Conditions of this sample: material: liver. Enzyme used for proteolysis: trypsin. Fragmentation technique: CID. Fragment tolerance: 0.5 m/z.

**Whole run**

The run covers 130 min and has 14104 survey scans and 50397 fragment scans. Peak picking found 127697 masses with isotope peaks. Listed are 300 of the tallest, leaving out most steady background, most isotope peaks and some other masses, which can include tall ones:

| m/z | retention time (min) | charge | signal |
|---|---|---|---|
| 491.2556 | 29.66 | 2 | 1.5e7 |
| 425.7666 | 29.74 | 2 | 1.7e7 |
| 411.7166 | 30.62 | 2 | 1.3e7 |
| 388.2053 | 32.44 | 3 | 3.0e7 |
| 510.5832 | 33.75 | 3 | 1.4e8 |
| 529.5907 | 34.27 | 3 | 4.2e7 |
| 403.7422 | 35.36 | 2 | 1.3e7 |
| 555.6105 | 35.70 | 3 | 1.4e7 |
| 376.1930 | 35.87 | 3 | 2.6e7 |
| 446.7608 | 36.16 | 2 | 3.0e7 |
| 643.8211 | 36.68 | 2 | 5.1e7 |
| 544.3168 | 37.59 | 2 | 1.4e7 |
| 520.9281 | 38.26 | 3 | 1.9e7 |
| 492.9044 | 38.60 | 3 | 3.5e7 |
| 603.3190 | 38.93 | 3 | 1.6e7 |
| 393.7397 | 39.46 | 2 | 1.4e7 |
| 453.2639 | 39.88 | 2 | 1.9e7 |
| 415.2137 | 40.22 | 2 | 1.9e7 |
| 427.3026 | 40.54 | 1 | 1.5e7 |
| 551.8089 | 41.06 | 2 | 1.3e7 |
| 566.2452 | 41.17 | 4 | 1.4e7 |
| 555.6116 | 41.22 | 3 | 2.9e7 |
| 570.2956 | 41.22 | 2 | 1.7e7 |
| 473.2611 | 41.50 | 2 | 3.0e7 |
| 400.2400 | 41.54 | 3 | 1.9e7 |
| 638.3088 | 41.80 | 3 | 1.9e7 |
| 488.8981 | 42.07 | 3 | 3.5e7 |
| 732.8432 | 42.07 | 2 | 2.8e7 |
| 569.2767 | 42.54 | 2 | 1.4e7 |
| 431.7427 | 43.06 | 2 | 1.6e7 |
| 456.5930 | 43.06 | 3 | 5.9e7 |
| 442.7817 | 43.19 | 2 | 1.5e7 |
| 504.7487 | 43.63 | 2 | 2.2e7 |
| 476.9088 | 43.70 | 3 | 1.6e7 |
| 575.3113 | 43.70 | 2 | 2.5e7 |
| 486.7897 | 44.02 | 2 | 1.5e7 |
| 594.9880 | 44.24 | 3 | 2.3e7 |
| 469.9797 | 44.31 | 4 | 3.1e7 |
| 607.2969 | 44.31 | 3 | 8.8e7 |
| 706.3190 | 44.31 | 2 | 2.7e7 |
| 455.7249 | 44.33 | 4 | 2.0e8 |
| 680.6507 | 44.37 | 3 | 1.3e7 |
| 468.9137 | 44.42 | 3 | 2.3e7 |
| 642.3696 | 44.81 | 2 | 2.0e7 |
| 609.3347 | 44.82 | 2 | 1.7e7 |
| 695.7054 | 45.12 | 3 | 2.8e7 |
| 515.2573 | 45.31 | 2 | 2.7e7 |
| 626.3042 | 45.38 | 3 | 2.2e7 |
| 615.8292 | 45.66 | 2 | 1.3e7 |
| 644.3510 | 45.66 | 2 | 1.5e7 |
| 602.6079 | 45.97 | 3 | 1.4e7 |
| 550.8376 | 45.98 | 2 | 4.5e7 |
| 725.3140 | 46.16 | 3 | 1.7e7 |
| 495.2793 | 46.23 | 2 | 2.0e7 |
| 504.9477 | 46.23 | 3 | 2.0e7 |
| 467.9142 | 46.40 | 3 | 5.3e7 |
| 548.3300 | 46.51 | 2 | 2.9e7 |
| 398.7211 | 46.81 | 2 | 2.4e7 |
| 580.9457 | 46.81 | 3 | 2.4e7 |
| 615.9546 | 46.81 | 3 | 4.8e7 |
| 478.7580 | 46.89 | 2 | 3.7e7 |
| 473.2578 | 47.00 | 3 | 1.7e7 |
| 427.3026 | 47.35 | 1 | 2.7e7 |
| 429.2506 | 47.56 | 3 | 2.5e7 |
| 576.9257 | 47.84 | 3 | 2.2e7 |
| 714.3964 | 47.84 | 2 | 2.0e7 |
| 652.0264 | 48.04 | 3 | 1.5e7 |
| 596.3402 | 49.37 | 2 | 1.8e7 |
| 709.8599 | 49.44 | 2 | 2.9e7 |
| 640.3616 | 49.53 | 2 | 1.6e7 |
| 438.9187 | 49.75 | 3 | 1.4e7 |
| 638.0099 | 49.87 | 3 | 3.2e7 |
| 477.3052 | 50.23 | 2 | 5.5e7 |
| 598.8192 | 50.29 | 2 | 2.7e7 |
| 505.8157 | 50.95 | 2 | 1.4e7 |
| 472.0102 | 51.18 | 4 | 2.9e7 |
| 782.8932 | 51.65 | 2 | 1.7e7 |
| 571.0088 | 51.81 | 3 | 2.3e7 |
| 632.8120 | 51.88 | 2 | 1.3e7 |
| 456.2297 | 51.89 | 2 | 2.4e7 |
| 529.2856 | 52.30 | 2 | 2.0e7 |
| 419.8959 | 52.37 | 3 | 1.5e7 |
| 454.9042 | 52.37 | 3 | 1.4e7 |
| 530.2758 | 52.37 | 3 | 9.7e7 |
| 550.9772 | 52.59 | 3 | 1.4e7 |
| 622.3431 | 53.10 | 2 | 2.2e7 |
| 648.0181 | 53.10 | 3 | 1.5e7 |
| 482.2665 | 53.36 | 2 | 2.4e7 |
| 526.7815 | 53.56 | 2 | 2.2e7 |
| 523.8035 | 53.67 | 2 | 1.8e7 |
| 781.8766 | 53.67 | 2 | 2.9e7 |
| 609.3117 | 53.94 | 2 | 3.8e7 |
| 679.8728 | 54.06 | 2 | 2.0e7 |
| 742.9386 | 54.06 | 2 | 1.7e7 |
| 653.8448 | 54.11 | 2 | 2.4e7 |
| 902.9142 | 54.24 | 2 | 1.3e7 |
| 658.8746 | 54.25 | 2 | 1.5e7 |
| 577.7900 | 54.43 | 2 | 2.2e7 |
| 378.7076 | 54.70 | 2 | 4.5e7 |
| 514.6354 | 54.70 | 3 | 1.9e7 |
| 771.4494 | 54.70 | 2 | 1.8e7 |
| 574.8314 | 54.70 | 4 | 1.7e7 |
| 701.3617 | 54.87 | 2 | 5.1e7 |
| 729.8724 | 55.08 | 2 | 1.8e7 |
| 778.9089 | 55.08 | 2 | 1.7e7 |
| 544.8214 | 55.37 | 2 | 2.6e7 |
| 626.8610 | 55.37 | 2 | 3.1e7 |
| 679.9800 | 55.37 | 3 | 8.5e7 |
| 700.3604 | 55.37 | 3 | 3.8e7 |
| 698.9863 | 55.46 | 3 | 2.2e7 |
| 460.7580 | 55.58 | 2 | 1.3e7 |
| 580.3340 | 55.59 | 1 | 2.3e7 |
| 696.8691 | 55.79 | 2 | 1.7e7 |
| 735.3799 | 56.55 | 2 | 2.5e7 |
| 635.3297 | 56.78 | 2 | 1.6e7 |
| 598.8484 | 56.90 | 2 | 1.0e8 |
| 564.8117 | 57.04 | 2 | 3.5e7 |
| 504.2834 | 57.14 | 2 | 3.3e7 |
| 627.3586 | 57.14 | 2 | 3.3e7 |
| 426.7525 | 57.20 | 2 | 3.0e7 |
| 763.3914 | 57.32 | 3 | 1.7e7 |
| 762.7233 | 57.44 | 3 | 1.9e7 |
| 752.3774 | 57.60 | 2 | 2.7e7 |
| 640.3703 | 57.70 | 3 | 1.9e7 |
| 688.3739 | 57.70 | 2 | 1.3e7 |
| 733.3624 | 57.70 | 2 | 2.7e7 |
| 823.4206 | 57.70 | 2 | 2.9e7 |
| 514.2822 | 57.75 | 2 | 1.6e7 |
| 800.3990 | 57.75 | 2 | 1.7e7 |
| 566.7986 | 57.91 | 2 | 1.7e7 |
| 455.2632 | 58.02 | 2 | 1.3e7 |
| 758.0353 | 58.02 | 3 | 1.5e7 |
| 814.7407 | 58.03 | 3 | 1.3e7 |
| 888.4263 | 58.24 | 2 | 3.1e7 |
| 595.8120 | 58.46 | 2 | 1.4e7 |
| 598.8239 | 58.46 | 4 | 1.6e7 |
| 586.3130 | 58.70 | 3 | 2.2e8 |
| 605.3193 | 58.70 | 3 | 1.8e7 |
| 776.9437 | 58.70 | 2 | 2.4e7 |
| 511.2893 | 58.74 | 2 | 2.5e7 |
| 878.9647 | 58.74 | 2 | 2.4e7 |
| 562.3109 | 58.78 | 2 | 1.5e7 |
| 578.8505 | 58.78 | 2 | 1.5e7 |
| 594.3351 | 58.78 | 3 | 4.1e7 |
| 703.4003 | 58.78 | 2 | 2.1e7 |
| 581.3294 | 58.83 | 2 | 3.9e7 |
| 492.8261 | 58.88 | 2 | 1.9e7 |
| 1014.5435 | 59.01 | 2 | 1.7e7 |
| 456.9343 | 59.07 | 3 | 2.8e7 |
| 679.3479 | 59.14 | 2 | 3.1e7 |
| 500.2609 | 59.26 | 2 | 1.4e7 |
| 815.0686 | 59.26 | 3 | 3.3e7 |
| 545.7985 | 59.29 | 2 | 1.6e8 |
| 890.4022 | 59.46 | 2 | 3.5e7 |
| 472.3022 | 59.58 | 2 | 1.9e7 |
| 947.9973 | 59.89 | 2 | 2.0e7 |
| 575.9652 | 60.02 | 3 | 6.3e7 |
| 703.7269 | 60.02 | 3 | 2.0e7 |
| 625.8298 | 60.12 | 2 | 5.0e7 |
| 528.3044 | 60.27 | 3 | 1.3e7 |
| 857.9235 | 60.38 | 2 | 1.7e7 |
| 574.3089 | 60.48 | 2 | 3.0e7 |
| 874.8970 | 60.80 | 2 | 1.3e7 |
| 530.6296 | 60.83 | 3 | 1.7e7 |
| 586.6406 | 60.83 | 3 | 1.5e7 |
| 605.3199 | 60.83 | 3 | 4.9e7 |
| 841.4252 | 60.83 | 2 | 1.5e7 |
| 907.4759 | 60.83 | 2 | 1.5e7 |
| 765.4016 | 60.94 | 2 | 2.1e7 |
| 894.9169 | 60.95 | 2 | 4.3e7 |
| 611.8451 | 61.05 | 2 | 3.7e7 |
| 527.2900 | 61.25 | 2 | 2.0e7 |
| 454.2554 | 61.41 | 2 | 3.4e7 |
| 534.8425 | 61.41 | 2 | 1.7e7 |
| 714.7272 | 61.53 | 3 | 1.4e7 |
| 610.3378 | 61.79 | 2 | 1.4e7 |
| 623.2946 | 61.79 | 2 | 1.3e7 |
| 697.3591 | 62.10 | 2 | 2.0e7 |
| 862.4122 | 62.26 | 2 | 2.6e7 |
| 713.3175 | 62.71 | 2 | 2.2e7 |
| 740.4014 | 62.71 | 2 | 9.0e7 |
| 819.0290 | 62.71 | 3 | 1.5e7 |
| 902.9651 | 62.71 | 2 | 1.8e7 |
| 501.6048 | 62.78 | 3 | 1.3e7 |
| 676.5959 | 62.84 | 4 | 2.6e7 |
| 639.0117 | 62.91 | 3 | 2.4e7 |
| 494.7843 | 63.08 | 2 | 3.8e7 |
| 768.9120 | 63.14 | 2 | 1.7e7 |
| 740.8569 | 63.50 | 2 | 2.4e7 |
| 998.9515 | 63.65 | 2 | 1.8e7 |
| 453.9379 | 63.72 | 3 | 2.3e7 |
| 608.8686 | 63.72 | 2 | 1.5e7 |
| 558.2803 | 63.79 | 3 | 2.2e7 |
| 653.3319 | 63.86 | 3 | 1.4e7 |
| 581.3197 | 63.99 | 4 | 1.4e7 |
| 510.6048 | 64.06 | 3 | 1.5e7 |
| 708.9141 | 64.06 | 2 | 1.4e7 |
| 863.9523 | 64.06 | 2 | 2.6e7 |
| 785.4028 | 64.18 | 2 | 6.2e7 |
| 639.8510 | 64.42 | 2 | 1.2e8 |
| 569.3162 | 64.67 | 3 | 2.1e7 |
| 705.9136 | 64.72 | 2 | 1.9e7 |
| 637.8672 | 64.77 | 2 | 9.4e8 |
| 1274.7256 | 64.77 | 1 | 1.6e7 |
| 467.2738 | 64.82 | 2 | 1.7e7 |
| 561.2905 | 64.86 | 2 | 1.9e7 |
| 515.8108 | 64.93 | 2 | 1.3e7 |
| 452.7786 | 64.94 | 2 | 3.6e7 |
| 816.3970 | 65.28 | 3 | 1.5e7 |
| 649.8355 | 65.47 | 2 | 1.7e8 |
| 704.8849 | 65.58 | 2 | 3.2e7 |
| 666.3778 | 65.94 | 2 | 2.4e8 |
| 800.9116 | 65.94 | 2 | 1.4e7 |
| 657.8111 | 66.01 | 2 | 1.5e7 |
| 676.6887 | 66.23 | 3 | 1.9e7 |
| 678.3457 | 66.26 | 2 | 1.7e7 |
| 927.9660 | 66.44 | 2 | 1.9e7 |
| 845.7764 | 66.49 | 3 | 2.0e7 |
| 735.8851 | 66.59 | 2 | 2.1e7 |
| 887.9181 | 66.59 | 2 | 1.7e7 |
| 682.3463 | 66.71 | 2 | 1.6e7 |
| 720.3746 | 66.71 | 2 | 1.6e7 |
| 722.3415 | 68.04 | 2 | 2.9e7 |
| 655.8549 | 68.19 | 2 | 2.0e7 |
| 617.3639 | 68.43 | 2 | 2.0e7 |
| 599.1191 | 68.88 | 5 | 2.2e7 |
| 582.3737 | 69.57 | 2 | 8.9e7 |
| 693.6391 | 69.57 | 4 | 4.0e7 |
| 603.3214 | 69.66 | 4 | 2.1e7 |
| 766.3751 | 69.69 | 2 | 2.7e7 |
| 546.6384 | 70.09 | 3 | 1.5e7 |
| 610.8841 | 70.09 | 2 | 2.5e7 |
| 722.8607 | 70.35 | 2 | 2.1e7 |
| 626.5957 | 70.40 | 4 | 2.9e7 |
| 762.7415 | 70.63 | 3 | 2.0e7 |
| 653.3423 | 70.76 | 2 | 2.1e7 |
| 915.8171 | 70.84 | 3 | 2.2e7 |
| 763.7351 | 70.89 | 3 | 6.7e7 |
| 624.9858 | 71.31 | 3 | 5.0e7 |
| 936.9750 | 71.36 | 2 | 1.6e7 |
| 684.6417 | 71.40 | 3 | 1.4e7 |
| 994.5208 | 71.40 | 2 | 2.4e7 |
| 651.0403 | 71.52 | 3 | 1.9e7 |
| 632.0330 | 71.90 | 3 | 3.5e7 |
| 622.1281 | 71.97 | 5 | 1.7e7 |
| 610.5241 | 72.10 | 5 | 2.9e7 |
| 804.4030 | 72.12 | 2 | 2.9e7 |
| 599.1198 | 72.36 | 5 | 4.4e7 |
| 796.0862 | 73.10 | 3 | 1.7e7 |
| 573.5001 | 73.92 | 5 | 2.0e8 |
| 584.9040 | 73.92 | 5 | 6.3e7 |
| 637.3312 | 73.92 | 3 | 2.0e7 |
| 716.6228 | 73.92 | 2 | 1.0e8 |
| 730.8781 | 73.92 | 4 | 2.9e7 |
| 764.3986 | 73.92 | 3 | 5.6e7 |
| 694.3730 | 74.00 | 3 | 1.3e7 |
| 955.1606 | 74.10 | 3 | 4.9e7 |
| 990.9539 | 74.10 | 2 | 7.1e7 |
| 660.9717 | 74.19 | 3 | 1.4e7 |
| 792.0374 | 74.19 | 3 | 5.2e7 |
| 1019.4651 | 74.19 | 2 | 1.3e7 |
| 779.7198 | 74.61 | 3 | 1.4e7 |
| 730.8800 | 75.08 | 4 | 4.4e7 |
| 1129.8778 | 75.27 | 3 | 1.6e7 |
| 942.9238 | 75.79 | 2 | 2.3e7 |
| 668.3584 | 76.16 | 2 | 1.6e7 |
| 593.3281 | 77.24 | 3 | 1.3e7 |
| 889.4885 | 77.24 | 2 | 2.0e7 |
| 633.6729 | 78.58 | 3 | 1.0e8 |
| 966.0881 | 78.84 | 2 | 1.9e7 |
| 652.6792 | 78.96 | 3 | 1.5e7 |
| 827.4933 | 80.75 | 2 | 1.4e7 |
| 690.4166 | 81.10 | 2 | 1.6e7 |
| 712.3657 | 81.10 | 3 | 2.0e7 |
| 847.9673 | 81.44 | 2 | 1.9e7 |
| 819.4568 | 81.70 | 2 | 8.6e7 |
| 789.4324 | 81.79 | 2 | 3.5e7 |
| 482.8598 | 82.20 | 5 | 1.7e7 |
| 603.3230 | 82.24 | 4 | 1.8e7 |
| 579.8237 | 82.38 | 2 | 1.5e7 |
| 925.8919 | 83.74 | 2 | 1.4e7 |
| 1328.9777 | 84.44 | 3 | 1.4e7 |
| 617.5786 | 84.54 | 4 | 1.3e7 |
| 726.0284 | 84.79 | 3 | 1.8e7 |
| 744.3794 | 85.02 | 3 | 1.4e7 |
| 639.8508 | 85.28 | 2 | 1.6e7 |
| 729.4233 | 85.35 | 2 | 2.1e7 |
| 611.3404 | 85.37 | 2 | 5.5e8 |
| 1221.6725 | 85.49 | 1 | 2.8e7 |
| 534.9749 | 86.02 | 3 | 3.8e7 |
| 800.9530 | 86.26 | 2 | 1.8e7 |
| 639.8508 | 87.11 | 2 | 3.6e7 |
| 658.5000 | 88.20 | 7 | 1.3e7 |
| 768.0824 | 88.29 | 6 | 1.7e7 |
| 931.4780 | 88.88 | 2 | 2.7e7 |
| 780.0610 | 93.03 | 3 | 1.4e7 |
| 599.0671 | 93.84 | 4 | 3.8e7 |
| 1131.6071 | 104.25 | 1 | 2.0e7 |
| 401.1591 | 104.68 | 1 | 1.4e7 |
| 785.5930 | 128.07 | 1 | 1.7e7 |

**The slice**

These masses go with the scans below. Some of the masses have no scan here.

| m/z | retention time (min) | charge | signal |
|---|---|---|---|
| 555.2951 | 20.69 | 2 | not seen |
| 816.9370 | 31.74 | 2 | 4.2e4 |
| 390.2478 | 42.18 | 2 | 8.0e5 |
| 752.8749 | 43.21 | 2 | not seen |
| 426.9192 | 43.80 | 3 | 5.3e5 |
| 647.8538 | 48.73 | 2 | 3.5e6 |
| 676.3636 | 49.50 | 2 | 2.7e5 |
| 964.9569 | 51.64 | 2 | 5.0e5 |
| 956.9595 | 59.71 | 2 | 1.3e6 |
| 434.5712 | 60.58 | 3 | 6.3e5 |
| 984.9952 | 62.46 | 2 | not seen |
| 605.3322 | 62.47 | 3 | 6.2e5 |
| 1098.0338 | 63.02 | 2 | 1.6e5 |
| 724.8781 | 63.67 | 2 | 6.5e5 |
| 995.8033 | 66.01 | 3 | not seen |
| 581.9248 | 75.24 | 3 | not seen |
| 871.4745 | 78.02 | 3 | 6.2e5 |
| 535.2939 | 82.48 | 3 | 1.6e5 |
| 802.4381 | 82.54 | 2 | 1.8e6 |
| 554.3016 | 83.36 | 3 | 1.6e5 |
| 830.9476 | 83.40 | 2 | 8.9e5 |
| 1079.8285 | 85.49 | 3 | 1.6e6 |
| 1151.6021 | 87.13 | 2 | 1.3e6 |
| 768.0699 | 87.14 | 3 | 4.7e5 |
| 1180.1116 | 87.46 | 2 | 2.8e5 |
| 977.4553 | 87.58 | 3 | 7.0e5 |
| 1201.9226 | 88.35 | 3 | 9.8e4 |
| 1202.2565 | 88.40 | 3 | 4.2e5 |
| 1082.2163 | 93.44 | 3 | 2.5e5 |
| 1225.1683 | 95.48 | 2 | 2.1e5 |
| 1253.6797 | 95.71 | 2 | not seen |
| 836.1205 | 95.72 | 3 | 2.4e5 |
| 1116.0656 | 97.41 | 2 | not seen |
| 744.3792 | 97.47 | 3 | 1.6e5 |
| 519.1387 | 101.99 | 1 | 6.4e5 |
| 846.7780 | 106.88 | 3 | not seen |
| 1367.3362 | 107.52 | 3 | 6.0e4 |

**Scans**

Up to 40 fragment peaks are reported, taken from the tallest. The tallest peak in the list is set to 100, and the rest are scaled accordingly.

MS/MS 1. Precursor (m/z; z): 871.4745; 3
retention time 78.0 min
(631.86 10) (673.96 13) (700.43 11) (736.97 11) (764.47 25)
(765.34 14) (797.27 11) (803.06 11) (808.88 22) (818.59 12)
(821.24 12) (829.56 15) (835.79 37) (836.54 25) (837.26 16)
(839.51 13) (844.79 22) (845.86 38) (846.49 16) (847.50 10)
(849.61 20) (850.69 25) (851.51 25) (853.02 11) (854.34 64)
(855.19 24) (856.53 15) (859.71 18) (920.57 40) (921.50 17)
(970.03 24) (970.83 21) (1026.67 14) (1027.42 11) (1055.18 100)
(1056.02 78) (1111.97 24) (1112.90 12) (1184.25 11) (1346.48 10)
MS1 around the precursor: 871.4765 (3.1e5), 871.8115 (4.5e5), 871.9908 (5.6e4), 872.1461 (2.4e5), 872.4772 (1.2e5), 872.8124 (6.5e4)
Matches: {"STTTIGLVQALGAHLRQNVFAC(+57.02)VR": "fairly high"}
Fragment matches: [(631.86, "y10 2+"), (700.43, "y11 2+"), (764.47, "y13 2+"), (821.24, "y14 2+"), (856.53, "y15 2+"), (920.57, "y16 2+"), (970.03, "y17 2+"), (1026.67, "y18 2+"), (1055.18, "y19 2+"), (1111.97, "y20 2+")]

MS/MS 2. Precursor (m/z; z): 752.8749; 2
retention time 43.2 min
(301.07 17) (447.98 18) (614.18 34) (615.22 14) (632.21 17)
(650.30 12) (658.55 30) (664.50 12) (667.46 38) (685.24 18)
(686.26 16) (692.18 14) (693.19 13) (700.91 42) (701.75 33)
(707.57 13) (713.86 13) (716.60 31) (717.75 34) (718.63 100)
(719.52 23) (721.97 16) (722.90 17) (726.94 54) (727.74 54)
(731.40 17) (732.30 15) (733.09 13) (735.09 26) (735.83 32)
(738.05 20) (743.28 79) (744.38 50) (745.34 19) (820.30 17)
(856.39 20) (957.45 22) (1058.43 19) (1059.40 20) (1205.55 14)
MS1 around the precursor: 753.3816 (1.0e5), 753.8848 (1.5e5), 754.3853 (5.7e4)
Matches: {"(+57.02)-C(+57.02)LLQIQASSGENK": "very low"}
Fragment matches: [(685.24, "b5"), (692.18, "y7"), (820.30, "y8"), (856.39, "a7"), (1058.43, "b9")]

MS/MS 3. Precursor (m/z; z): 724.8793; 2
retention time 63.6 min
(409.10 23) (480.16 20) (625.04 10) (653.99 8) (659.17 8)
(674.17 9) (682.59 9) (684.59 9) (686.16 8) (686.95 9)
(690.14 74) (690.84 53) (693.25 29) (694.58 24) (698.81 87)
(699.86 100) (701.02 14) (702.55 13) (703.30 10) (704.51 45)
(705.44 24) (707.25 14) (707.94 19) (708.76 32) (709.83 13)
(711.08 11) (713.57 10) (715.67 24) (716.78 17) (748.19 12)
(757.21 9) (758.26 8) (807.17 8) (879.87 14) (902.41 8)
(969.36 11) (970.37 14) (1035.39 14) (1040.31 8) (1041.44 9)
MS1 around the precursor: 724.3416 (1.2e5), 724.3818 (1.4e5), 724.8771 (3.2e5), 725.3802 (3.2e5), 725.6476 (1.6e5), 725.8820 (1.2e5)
Matches: unassigned

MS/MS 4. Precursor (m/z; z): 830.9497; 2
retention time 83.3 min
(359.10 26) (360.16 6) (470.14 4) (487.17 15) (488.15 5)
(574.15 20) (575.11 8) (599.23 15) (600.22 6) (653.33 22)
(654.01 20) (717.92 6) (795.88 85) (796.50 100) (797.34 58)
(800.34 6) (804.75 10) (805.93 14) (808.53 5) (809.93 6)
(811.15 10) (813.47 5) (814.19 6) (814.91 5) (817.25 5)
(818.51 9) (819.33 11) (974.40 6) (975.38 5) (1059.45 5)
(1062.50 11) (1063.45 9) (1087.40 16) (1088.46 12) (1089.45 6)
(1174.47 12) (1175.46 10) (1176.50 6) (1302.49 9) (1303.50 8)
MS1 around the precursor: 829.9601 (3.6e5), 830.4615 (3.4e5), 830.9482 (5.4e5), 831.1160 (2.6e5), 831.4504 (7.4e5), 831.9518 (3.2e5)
Matches: {"(+57.02)-GLELYLDLLSQPSR": "medium"}
Fragment matches: [(359.10, "y3"), (360.16, "y3 iso1"), (487.17, "y4"), (488.15, "y4 iso1"), (574.15, "y5"), (575.11, "y5 iso1"), (653.33, "y11 2+"), (800.34, "y7"), (974.40, "b8"), (1059.45, "a9"), (1087.40, "b9"), (1088.46, "b9 iso1"), (1174.47, "b10"), (1175.46, "b10 iso1"), (1302.49, "b11"), (1303.50, "b11 iso1")]

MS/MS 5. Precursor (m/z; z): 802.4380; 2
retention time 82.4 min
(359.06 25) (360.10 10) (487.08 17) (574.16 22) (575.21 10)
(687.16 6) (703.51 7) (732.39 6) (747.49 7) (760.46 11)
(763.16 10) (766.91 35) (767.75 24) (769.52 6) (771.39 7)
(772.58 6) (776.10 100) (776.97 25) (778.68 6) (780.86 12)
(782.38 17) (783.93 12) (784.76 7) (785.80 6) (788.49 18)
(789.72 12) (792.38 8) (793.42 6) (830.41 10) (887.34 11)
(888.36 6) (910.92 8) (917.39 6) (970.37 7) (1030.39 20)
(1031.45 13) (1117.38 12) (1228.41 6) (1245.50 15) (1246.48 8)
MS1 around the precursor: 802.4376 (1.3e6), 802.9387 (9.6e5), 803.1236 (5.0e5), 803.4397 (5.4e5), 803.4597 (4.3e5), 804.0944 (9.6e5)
Matches: {"GLELYLDLLSQPSR": "fairly high"}
Fragment matches: [(359.06, "y3"), (487.08, "y4"), (574.16, "y5"), (575.21, "y5 iso1"), (687.16, "y6"), (782.38, "y7-H2O"), (917.39, "b8"), (1030.39, "b9"), (1031.45, "b9 iso1"), (1117.38, "b10"), (1228.41, "b11-NH3"), (1245.50, "b11"), (1246.48, "b11 iso1")]

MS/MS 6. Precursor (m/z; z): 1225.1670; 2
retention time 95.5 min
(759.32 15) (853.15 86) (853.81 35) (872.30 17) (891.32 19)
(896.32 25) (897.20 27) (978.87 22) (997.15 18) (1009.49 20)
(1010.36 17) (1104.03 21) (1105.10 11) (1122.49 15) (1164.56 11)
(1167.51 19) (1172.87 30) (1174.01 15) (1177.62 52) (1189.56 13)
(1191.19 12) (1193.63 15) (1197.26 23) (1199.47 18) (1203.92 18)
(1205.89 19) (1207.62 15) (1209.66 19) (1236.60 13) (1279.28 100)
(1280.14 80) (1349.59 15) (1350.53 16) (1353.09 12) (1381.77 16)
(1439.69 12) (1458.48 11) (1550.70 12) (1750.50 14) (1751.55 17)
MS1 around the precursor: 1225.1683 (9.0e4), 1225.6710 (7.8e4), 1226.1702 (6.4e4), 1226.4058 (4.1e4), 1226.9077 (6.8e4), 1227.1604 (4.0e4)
Matches: {"TLLEGSGLESIINIIHSSLAEPR": "fairly high"}
Fragment matches: [(759.32, "y7"), (896.32, "y8"), (997.15, "y19 2+"), (1009.49, "y9"), (1122.49, "y10"), (1236.60, "y11"), (1349.59, "y12"), (1350.53, "y12 iso1")]

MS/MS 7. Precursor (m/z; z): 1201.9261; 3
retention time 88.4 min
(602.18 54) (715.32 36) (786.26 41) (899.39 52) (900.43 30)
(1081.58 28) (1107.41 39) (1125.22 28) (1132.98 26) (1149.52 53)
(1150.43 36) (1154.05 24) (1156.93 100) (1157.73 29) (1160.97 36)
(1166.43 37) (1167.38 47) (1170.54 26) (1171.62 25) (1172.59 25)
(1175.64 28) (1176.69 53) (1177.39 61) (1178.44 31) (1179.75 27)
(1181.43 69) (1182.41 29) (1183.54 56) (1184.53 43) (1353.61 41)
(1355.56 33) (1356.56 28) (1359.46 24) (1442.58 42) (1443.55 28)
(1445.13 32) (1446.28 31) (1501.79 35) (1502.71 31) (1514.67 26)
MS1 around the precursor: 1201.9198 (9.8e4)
Matches: {"SSRDQALAEQC(+57.02)LSALTQC(+57.02)AASGDGNILALAVDAAR": "fairly high"}
Fragment matches: [(602.18, "y6"), (715.32, "y7"), (786.26, "y8"), (899.39, "y9"), (900.43, "y9 iso1"), (1081.58, "b20 2+"), (1125.22, "b21 2+"), (1170.54, "y24-H2O 2+"), (1179.75, "y24 2+"), (1183.54, "y12"), (1184.53, "y12 iso1"), (1353.61, "b26 2+"), (1355.56, "y14"), (1356.56, "y14 iso1"), (1359.46, "b12"), (1442.58, "y15"), (1443.55, "y15 iso1"), (1445.13, "b28 2+"), (1501.79, "b29 2+")]

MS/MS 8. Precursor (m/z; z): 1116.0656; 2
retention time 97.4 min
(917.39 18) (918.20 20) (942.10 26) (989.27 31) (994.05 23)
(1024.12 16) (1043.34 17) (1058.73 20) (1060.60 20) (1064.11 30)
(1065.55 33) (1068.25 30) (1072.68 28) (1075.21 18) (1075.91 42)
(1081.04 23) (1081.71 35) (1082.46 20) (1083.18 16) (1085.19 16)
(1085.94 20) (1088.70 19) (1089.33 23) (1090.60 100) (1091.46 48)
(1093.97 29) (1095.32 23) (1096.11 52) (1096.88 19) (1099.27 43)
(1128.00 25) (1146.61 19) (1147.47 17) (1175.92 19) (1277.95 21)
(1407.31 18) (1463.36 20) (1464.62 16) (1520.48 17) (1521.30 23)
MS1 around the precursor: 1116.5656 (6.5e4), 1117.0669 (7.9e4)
Matches: {"(+57.02)-GAGVTLNVLEMTADDLENALK": "very low", "GAGVTLNVLEM(+57.02)TADDLENALK": "very low"}
Positional isomers that this scan does not fully resolve.
Fragment matches (first sequence): [(917.39, "y8")]

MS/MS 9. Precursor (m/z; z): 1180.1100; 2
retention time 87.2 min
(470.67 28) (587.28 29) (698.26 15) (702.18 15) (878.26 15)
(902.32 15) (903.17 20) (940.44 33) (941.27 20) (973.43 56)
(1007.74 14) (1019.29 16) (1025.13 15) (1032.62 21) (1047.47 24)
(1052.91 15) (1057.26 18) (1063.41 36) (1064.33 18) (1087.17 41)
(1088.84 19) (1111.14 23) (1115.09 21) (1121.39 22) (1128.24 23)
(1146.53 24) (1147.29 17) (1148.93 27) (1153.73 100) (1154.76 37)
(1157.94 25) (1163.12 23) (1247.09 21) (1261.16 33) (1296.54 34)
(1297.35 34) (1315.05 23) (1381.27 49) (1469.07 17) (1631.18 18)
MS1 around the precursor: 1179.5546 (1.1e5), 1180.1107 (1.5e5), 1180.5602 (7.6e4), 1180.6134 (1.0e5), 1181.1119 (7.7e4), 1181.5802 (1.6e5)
Matches: {"(+57.02)-TWGLFDGQTPLLAVTDPETIK": "very low"}
Fragment matches: [(587.28, "y5"), (702.18, "y6"), (902.32, "y8"), (973.43, "y9"), (1063.41, "b9"), (1064.33, "b9 iso1"), (1296.54, "y12"), (1297.35, "y12 iso1")]

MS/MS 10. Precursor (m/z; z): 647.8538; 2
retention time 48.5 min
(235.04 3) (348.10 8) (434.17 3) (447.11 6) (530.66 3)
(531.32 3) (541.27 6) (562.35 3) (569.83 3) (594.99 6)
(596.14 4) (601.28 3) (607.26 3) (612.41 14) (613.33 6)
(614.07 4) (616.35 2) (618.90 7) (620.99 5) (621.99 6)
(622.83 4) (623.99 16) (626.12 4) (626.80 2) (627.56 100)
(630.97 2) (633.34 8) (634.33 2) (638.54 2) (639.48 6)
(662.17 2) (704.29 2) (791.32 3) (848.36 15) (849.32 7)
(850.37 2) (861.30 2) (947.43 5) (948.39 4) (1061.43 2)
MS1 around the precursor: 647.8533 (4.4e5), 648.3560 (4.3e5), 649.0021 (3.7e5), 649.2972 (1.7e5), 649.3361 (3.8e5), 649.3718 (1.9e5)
Matches: {"SFLVGSAAQSLSK": "high"}
Fragment matches: [(235.04, "b2"), (348.10, "b3"), (434.17, "y4"), (447.11, "b4"), (562.35, "y5"), (616.35, "y6-NH3"), (633.34, "y6"), (662.17, "b7"), (704.29, "y7"), (791.32, "y8"), (848.36, "y9"), (849.32, "y9 iso1"), (861.30, "b9"), (947.43, "y10"), (948.39, "b10"), (1061.43, "b11")]

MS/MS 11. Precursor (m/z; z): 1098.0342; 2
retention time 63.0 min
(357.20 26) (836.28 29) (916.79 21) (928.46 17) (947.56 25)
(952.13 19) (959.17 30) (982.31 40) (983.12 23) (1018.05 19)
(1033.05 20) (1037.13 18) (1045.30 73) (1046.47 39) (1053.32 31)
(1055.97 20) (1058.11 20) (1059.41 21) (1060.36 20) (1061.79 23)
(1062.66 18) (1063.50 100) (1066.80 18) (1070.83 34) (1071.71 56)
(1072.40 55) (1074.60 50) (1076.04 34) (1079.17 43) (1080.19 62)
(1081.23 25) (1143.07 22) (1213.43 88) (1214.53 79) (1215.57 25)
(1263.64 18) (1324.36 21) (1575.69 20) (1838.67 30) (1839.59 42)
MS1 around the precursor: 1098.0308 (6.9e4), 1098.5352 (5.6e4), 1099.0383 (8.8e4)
Matches: {"VMQNFSFQPC(+57.02)QETQIPLK": "fairly high"}
Fragment matches: [(357.20, "y3"), (836.28, "b7-H2O"), (982.31, "b8"), (983.12, "b8 iso1"), (1079.17, "b9"), (1213.43, "y10"), (1214.53, "y10 iso1"), (1575.69, "y13"), (1838.67, "b15"), (1839.59, "b15 iso1")]

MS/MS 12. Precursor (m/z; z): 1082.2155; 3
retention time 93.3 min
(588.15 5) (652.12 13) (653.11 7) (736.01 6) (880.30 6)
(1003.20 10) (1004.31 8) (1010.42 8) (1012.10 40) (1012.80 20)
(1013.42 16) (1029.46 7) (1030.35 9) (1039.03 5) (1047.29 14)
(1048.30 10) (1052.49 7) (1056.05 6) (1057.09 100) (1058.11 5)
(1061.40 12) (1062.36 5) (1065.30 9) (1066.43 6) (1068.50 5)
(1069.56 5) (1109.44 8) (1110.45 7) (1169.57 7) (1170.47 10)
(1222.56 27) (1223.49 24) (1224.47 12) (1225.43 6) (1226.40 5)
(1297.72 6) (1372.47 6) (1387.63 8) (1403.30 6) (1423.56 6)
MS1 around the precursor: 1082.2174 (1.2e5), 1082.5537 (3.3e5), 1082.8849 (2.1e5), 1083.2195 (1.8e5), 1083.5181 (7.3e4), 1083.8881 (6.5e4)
Matches: {"IIAQVLEDNLLPGAIC(+57.02)SLVC(+57.02)GGADIGTTM(+15.99)AR": "low"}
Fragment matches: [(652.12, "y6"), (653.11, "y6 iso1"), (880.30, "y8"), (1010.42, "b19 2+"), (1012.10, "y20 2+"), (1047.29, "y11-H2O"), (1048.30, "y11-H2O iso1"), (1065.30, "y11"), (1066.43, "y11 iso1"), (1068.50, "y21 2+"), (1109.44, "b10"), (1222.56, "b11"), (1223.49, "b11 iso1")]

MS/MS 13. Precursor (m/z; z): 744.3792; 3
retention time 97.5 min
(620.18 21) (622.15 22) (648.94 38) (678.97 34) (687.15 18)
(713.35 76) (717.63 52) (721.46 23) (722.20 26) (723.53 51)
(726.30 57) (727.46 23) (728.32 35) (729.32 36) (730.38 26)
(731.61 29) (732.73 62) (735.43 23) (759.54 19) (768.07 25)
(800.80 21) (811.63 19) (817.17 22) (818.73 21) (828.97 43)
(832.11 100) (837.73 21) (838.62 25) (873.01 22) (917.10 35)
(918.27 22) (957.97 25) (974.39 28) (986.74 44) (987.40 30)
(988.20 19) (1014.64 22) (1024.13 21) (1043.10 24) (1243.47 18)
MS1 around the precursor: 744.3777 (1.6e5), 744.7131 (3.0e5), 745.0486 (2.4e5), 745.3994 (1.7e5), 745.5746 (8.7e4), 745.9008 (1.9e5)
Matches: {"(+57.02)-GAGVTLNVLEMTADDLENALK": "very low"}
Fragment matches: [(648.94, "b13-H2O 2+"), (838.62, "y15 2+"), (986.74, "b19 2+"), (1014.64, "y19-H2O 2+"), (1043.10, "b20 2+"), (1243.47, "b12")]

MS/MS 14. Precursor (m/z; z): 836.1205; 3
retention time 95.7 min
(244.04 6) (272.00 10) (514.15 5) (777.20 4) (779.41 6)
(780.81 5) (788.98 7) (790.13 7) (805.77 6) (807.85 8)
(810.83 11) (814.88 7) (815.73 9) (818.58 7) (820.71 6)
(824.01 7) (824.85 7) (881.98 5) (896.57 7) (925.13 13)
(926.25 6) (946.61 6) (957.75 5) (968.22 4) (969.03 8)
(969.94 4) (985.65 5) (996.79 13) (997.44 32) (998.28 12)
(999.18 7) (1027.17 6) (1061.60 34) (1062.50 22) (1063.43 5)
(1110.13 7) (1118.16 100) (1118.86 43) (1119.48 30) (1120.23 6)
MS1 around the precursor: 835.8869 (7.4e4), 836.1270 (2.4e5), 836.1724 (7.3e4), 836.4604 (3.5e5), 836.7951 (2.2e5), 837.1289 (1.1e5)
Matches: {"(+57.02)-TLLEGSGLESIINIIHSSLAEPR": "very low"}
Fragment matches: [(244.04, "a2"), (272.00, "y2 or b2"), (514.15, "b4"), (805.77, "b15 2+"), (925.13, "y17 2+"), (997.44, "y19 2+"), (1061.60, "y20 2+"), (1118.16, "y21 2+ or b21 2+")]

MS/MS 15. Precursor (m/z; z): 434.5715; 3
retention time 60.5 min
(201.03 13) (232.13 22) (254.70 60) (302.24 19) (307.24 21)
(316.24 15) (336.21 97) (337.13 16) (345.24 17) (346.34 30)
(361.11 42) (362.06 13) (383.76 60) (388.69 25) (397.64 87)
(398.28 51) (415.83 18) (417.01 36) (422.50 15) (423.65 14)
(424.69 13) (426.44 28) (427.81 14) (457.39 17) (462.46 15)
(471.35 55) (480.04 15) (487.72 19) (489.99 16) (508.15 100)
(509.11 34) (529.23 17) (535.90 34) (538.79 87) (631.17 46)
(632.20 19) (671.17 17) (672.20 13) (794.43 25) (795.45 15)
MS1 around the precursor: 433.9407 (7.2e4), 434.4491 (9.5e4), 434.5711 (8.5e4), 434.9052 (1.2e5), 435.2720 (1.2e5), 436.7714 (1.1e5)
Matches: {"FRLTLYFEGR": "high"}
Fragment matches: [(232.13, "y2"), (254.70, "y4 2+"), (307.24, "b5-H2O 2+"), (316.24, "b5 2+"), (336.21, "y5 2+"), (361.11, "y3"), (362.06, "y3 iso1"), (388.69, "b6-H2O 2+"), (397.64, "b6 2+"), (417.01, "b3"), (471.35, "b7 2+"), (508.15, "y4"), (509.11, "y4 iso1"), (535.90, "b8 2+"), (631.17, "b5"), (632.20, "b5 iso1"), (671.17, "y5"), (794.43, "b6"), (795.45, "b6 iso1")]

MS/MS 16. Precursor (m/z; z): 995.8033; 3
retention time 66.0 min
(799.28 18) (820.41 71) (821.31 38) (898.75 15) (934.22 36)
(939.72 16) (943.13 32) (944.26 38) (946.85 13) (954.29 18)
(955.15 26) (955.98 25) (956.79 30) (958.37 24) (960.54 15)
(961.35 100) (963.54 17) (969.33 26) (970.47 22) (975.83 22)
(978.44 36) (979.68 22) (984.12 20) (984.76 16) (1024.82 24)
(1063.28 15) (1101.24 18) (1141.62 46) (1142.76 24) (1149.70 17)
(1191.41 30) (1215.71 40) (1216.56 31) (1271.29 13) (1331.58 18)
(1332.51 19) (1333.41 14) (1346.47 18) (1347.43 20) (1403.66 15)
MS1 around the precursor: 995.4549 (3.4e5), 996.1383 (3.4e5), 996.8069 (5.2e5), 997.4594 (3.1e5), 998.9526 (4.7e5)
Matches: {"AADWLFSADVNRPPGSTVYTC(+57.02)M(+15.99)LNQR": "fairly high"}
Fragment matches: [(799.28, "b15 2+"), (820.41, "y14 2+"), (898.75, "y15 2+"), (934.22, "b18-H2O 2+"), (943.13, "b18 2+"), (1024.82, "b19 2+"), (1141.62, "y20 2+"), (1346.47, "b12")]

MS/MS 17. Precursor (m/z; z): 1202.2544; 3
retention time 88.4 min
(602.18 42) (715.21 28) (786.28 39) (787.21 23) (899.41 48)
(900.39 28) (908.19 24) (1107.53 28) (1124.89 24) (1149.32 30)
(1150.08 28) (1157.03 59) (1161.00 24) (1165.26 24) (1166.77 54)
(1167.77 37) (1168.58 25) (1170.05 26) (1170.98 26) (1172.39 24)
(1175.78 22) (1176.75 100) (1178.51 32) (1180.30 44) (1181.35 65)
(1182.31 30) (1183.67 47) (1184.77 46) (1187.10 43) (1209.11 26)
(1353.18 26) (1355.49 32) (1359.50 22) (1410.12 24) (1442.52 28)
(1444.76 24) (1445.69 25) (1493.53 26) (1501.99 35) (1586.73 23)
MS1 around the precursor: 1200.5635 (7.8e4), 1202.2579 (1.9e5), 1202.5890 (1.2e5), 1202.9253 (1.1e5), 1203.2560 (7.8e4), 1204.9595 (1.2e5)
Matches: {"SSRDQALAEQC(+57.02)LSALTQC(+57.02)AASGDGNILALAVDAAR with an M+1 precursor": "fairly high"}
Fragment matches: [(602.18, "y6"), (715.21, "y7"), (786.28, "y8"), (787.21, "y8 iso1"), (899.41, "y9"), (900.39, "y9 iso1"), (1124.89, "b21 2+"), (1183.67, "y12"), (1353.18, "b26 2+"), (1355.49, "y14"), (1359.50, "b12"), (1410.12, "b27 2+"), (1442.52, "y15"), (1501.99, "b29 2+"), (1586.73, "b31 2+")]

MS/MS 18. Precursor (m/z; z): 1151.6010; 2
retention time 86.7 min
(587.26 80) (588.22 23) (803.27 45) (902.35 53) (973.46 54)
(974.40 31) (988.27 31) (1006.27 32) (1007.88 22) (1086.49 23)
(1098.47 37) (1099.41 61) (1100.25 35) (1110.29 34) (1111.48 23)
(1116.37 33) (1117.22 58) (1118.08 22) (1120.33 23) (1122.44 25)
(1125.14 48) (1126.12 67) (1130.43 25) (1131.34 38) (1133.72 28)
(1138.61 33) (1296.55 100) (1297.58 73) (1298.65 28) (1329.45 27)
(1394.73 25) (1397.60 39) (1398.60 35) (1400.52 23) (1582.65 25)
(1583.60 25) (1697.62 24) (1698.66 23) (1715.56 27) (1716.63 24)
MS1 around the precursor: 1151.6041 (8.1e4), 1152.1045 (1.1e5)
Matches: {"TWGLFDGQTPLLAVTDPETIK": "high"}
Fragment matches: [(587.26, "y5"), (588.22, "y5 iso1"), (803.27, "y7"), (902.35, "y8"), (973.46, "y9"), (974.40, "y9 iso1"), (988.27, "b9-H2O"), (1006.27, "b9"), (1007.88, "y19 2+"), (1086.49, "y10"), (1296.55, "y12"), (1297.58, "y12 iso1"), (1329.45, "b12"), (1397.60, "y13"), (1398.60, "y13 iso1"), (1400.52, "b13"), (1582.65, "y15"), (1697.62, "y16 or b16-H2O"), (1715.56, "b16"), (1716.63, "b16 iso1")]

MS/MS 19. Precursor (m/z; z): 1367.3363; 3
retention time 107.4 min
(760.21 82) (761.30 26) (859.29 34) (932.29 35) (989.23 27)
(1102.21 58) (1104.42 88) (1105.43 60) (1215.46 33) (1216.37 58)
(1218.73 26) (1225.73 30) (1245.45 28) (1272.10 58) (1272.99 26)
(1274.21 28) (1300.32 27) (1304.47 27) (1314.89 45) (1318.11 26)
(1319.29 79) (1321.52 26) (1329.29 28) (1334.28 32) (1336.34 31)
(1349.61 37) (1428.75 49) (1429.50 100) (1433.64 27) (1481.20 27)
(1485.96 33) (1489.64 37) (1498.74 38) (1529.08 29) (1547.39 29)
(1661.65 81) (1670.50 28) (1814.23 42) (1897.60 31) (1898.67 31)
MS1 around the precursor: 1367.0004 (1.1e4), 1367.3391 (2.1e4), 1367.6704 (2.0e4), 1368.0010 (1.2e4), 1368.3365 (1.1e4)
Matches: {"DYVSQFESSSLGQQLNLNLLENWDTLGSTVSQLQER with an M+1 precursor": "low", "DYVSQFESSSLGQQLNLNLLEN(+0.98)WDTLGSTVSQLQER": "very low", "DYVSQFESSSLGQQLN(+0.98)LNLLENWDTLGSTVSQLQER": "very low", "DYVSQ(+0.98)FESSSLGQQLNLNLLENWDTLGSTVSQLQER": "very low"}
Fragment matches (first sequence): [(760.21, "y6"), (761.30, "y6 iso1"), (859.29, "y7"), (1102.21, "y19 2+"), (1104.42, "y10"), (1105.43, "y10 iso1"), (1215.46, "y21 2+"), (1272.10, "y22 2+"), (1300.32, "b12"), (1336.34, "y23 2+"), (1428.75, "y25 2+"), (1433.64, "y13"), (1529.08, "y27 2+"), (1670.50, "b30 2+")]

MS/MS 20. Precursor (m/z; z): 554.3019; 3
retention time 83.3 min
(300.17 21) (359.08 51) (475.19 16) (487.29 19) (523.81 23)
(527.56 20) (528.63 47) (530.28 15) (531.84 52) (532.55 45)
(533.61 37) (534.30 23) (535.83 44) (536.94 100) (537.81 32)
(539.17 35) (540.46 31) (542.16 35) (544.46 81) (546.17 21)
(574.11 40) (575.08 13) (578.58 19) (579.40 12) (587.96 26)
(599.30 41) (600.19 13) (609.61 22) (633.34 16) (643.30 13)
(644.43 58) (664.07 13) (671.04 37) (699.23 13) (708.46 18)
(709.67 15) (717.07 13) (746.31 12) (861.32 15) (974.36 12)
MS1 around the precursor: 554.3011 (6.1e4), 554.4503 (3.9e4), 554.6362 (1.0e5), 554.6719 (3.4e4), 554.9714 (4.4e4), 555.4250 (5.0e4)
Against scan 5, the neutral mass is about 57.02 Da heavier. The peaks in common include that scan's y3, y4 and y5. Moved by the same mass: that scan's b8 to 974.36.
Matches: {"(+57.02)-GLELYLDLLSQPSR": "low"}
Fragment matches: [(359.08, "y3"), (487.29, "y4"), (544.46, "b9 2+"), (574.11, "y5"), (575.08, "y5 iso1"), (587.96, "b10 2+"), (633.34, "b5"), (708.46, "y12-H2O 2+"), (746.31, "b6"), (861.32, "b7"), (974.36, "b8")]

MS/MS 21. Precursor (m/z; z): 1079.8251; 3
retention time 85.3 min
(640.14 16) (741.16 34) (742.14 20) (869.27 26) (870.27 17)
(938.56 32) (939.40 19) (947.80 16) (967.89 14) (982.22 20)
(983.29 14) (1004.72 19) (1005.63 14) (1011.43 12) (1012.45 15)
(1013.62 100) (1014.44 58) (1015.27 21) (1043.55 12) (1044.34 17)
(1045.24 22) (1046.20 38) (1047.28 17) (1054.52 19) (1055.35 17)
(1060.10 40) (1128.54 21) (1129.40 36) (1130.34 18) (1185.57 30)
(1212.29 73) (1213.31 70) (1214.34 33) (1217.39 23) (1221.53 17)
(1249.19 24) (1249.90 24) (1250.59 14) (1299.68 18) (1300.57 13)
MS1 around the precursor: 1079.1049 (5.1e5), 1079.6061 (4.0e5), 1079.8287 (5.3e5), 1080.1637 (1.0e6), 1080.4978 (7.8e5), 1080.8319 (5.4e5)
Matches: {"(+57.02)-YC(+57.02)GFREDNIPQLEDVSQFLQTC(+57.02)TGFR": "very low"}
Fragment matches: [(640.14, "y5"), (741.16, "y6 or b5"), (869.27, "y7"), (947.80, "b15 2+"), (1013.62, "y17 2+"), (1128.54, "b18 2+"), (1129.40, "y9"), (1130.34, "y9 iso1"), (1212.29, "b9"), (1213.31, "b9 iso1"), (1249.19, "y21 2+ or b20 2+"), (1299.68, "b21 2+")]

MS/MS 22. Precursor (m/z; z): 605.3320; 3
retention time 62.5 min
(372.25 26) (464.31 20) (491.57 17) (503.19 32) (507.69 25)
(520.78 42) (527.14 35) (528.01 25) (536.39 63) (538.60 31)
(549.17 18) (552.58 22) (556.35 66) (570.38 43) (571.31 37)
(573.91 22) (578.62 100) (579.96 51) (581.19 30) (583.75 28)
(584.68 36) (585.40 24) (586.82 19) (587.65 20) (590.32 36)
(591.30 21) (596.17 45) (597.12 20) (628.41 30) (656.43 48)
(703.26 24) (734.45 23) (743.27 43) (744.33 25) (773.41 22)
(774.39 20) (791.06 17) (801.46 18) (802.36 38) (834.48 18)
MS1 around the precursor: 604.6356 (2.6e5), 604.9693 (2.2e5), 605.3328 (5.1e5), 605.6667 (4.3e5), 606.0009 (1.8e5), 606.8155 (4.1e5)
Matches: {"(+57.02)-VAGHDINYLALSGVLSK": "low", "VAGH(+57.02)DINYLALSGVLSK": "very low"}
Positional isomers that this scan does not fully resolve.
Fragment matches (first sequence): [(464.31, "b8 2+"), (503.19, "y5"), (520.78, "b9 2+"), (556.35, "b10 2+"), (590.32, "y6"), (656.43, "b12 2+"), (703.26, "y7"), (734.45, "b14 2+"), (791.06, "b15 2+"), (834.48, "b16 2+")]

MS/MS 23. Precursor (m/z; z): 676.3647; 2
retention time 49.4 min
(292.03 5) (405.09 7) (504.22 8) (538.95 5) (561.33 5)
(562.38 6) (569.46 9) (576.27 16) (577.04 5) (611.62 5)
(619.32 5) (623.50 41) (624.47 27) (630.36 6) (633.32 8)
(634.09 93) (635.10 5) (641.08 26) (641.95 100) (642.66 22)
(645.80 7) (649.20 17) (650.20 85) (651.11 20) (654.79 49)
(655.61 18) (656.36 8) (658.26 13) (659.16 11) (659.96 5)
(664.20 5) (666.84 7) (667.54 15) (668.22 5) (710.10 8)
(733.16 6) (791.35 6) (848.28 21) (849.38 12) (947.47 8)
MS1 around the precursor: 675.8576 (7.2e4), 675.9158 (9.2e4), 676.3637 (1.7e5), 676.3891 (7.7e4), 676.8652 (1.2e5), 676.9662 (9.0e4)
Matches: {"(+57.02)-SFLVGSAAQSLSK": "very low"}
Fragment matches: [(292.03, "b2"), (405.09, "b3"), (504.22, "b4"), (561.33, "b5"), (562.38, "y5"), (630.36, "b6-H2O"), (633.32, "y6"), (667.54, "precursor-H2O 2+"), (791.35, "y8"), (848.28, "y9"), (849.38, "y9 iso1"), (947.47, "y10")]

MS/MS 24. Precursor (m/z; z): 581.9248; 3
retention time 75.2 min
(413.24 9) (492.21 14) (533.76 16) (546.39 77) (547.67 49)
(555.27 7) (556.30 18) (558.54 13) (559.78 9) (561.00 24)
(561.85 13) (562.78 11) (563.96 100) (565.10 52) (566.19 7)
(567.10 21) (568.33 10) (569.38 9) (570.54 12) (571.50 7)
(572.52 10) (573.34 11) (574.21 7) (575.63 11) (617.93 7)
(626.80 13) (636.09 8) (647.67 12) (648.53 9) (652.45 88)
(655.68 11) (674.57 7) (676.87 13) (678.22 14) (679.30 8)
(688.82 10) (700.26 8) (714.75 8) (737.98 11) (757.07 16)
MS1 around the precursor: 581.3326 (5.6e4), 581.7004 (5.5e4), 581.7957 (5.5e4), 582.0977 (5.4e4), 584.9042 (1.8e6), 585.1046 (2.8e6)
Matches: {"AHMDEDGYFWFLGR": "fairly high"}
Fragment matches: [(492.21, "y4"), (533.76, "b9 2+"), (617.93, "b10-H2O 2+"), (626.80, "b10 2+"), (678.22, "y5"), (679.30, "y5 iso1"), (700.26, "b11 2+"), (757.07, "b12 2+")]

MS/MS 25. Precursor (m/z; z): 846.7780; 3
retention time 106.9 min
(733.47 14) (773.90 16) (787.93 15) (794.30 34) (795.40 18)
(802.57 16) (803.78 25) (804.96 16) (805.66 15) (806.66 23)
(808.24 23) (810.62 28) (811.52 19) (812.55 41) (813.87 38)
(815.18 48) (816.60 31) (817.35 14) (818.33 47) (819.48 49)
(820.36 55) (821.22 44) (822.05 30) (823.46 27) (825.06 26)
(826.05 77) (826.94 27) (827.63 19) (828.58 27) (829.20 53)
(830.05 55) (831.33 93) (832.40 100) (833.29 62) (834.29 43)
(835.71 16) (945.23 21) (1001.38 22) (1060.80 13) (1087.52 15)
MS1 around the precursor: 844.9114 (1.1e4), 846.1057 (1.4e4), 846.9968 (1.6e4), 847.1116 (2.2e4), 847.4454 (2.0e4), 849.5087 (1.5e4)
Matches: {"(+57.02)-LGSAADFLLDISETDLSTLTASIK": "very low"}
Fragment matches: [(733.47, "y7"), (820.36, "y8"), (832.40, "b8"), (833.29, "b8 iso1")]

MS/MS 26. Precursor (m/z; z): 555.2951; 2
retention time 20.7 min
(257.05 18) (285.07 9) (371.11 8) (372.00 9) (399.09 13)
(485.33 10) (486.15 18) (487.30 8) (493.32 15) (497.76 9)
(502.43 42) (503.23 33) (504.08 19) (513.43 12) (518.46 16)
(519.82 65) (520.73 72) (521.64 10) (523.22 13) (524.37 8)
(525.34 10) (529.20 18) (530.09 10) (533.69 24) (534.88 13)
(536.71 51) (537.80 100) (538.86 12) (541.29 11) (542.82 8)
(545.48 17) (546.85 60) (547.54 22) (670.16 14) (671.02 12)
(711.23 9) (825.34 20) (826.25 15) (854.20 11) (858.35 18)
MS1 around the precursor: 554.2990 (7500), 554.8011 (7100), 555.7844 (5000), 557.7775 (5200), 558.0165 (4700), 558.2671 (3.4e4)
Matches: not identified

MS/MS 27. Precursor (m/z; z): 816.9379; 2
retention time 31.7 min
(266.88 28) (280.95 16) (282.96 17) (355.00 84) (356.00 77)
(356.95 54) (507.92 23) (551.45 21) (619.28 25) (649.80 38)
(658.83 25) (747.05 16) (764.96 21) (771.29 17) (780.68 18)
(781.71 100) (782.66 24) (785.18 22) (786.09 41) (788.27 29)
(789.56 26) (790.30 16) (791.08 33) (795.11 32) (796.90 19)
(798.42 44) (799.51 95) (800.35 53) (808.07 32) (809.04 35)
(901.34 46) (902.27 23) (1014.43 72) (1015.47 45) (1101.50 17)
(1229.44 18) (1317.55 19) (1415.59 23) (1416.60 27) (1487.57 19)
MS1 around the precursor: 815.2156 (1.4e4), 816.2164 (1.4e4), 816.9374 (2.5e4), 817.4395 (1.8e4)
Matches: {"(+57.02)-RGNNTTSLLSQSVAK": "very low"}
Fragment matches: [(507.92, "b9 2+"), (551.45, "b10 2+"), (619.28, "y6"), (658.83, "b12 2+"), (771.29, "b7-NH3"), (788.27, "b7"), (808.07, "precursor-H2O 2+"), (901.34, "b8"), (902.27, "b8 iso1"), (1014.43, "b9"), (1015.47, "b9 iso1"), (1101.50, "b10"), (1229.44, "b11"), (1415.59, "b13")]

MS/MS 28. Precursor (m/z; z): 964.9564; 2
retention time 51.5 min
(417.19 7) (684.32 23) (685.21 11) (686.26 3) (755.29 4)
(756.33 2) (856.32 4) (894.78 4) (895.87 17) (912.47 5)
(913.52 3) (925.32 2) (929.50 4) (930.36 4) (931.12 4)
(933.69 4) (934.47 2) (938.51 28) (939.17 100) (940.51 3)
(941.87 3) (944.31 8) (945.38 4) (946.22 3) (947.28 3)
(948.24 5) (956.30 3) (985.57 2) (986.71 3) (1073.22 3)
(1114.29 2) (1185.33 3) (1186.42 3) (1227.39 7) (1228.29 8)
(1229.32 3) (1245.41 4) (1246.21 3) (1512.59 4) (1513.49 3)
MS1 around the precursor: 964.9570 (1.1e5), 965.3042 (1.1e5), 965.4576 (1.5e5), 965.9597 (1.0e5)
Matches: {"(+57.02)-YFAGTM(+15.99)AEETAPAVLER": "very low"}
Fragment matches: [(417.19, "y3"), (684.32, "y6"), (685.21, "y6 iso1"), (755.29, "y7"), (756.33, "y7 iso1"), (856.32, "y8"), (944.31, "b8"), (945.38, "b8 iso1"), (985.57, "y9"), (1073.22, "b9"), (1227.39, "b11-H2O"), (1245.41, "b11"), (1512.59, "b14"), (1513.49, "b14 iso1")]

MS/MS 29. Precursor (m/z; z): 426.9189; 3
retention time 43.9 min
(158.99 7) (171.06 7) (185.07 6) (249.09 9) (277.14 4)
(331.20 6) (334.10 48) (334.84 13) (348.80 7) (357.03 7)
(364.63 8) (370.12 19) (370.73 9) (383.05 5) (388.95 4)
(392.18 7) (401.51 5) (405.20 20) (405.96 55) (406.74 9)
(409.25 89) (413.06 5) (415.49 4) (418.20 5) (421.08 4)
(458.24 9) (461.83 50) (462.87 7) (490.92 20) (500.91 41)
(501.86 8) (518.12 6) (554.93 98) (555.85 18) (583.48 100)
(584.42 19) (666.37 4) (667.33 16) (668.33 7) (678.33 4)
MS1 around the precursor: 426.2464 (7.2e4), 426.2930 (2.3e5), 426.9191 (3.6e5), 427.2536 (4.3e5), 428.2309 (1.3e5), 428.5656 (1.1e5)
Matches: {"LGWILIHDRR": "high"}
Fragment matches: [(171.06, "b2"), (331.20, "y2"), (405.20, "y6 2+"), (461.83, "y7 2+"), (554.93, "y8 2+")]

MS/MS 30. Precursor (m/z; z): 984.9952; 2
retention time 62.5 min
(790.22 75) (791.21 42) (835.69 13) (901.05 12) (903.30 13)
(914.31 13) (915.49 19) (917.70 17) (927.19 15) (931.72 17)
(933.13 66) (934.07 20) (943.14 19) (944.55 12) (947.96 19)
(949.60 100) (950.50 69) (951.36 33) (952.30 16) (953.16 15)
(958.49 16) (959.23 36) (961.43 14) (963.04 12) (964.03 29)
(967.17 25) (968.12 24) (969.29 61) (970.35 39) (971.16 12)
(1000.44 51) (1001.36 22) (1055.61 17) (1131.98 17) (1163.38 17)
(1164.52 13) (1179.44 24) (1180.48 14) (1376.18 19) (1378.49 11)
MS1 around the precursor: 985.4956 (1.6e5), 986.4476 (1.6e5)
Matches: {"(+57.02)-AVTVYTNYPLPGEAFNR": "very low"}
Fragment matches: [(790.22, "y7"), (791.21, "y7 iso1"), (903.30, "y8"), (969.29, "b8"), (970.35, "b8 iso1"), (1000.44, "y9"), (1001.36, "y9 iso1"), (1163.38, "y10"), (1164.52, "y10 iso1"), (1179.44, "b10"), (1180.48, "b10 iso1"), (1378.49, "y12")]

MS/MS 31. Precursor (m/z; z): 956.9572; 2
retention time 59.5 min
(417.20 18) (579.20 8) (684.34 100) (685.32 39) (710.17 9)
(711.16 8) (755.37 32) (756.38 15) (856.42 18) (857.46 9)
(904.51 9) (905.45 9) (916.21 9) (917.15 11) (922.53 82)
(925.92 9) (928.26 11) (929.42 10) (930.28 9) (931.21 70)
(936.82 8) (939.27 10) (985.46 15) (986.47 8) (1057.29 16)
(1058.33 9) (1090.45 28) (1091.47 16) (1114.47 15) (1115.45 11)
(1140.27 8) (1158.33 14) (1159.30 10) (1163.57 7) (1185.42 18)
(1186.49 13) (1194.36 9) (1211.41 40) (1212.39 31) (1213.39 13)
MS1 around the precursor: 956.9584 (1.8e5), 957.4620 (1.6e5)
Matches: {"(+57.02)-YFAGTMAEETAPAVLER": "very low"}
Fragment matches: [(417.20, "y3"), (579.20, "b5-H2O"), (684.34, "y6"), (685.32, "y6 iso1"), (710.17, "b6-H2O"), (755.37, "y7"), (756.38, "y7 iso1"), (856.42, "y8"), (857.46, "y8 iso1"), (928.26, "b8"), (985.46, "y9"), (986.47, "y9 iso1"), (1057.29, "b9"), (1058.33, "b9 iso1"), (1114.47, "y10"), (1115.45, "y10 iso1"), (1140.27, "b10-H2O"), (1158.33, "b10"), (1159.30, "b10 iso1"), (1185.42, "y11"), (1186.49, "y11 iso1"), (1211.41, "b11-H2O"), (1212.39, "b11-H2O iso1")]

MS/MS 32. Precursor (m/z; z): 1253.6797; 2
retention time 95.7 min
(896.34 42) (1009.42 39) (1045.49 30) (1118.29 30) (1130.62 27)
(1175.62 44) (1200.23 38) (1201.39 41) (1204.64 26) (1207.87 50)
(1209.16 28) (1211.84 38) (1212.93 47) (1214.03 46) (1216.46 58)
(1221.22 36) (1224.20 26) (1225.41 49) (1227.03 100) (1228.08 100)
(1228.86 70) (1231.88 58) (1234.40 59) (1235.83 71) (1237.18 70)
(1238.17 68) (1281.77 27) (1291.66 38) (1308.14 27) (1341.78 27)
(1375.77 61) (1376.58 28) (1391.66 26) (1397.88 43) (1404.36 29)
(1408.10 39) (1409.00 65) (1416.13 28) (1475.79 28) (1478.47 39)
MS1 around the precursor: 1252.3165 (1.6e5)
Matches: {"(+57.02)-TLLEGSGLESIINIIHSSLAEPR": "very low"}
Fragment matches: [(896.34, "y8"), (1009.42, "y9"), (1118.29, "y21 2+ or b21 2+")]

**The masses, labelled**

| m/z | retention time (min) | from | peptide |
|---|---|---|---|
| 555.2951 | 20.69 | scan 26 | not assigned |
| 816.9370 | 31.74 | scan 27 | (+57.02)-RGNNTTSLLSQSVAK (only a guess) |
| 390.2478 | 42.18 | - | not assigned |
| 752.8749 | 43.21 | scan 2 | (+57.02)-C(+57.02)LLQIQASSGENK (only a guess) |
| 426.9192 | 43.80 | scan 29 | LGWILIHDRR |
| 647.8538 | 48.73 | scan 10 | SFLVGSAAQSLSK |
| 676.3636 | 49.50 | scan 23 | (+57.02)-SFLVGSAAQSLSK (only a guess) |
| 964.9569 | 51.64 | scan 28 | (+57.02)-YFAGTM(+15.99)AEETAPAVLER (only a guess) |
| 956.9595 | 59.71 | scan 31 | (+57.02)-YFAGTMAEETAPAVLER (only a guess) |
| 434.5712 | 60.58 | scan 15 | FRLTLYFEGR |
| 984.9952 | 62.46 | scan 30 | (+57.02)-AVTVYTNYPLPGEAFNR (only a guess) |
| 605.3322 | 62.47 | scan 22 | (+57.02)-VAGHDINYLALSGVLSK (uncertain) |
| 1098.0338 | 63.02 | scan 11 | VMQNFSFQPC(+57.02)QETQIPLK |
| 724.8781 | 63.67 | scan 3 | not assigned |
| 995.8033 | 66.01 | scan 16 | AADWLFSADVNRPPGSTVYTC(+57.02)M(+15.99)LNQR |
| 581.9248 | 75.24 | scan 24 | AHMDEDGYFWFLGR |
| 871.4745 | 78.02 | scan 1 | STTTIGLVQALGAHLRQNVFAC(+57.02)VR |
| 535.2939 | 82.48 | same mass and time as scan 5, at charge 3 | GLELYLDLLSQPSR |
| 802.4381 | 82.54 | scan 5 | GLELYLDLLSQPSR |
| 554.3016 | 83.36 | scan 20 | (+57.02)-GLELYLDLLSQPSR (uncertain) |
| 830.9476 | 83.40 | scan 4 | (+57.02)-GLELYLDLLSQPSR (uncertain) |
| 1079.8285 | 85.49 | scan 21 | (+57.02)-YC(+57.02)GFREDNIPQLEDVSQFLQTC(+57.02)TGFR (only a guess) |
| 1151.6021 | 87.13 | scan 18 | TWGLFDGQTPLLAVTDPETIK |
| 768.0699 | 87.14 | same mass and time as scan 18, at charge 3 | TWGLFDGQTPLLAVTDPETIK |
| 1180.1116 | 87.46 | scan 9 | (+57.02)-TWGLFDGQTPLLAVTDPETIK (only a guess) |
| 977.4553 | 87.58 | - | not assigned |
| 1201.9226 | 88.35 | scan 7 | SSRDQALAEQC(+57.02)LSALTQC(+57.02)AASGDGNILALAVDAAR |
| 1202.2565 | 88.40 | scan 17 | SSRDQALAEQC(+57.02)LSALTQC(+57.02)AASGDGNILALAVDAAR with an M+1 precursor |
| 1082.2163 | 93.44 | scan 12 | IIAQVLEDNLLPGAIC(+57.02)SLVC(+57.02)GGADIGTTM(+15.99)AR (uncertain) |
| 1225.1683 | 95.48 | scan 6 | TLLEGSGLESIINIIHSSLAEPR |
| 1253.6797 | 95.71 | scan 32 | (+57.02)-TLLEGSGLESIINIIHSSLAEPR (only a guess) |
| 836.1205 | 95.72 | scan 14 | (+57.02)-TLLEGSGLESIINIIHSSLAEPR (only a guess) |
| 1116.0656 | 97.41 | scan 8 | (+57.02)-GAGVTLNVLEMTADDLENALK (only a guess) |
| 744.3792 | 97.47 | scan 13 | (+57.02)-GAGVTLNVLEMTADDLENALK (only a guess) |
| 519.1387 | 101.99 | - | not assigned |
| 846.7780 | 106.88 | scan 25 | (+57.02)-LGSAADFLLDISETDLSTLTASIK (only a guess) |
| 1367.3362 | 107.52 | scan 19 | DYVSQFESSSLGQQLNLNLLENWDTLGSTVSQLQER with an M+1 precursor (only a guess) |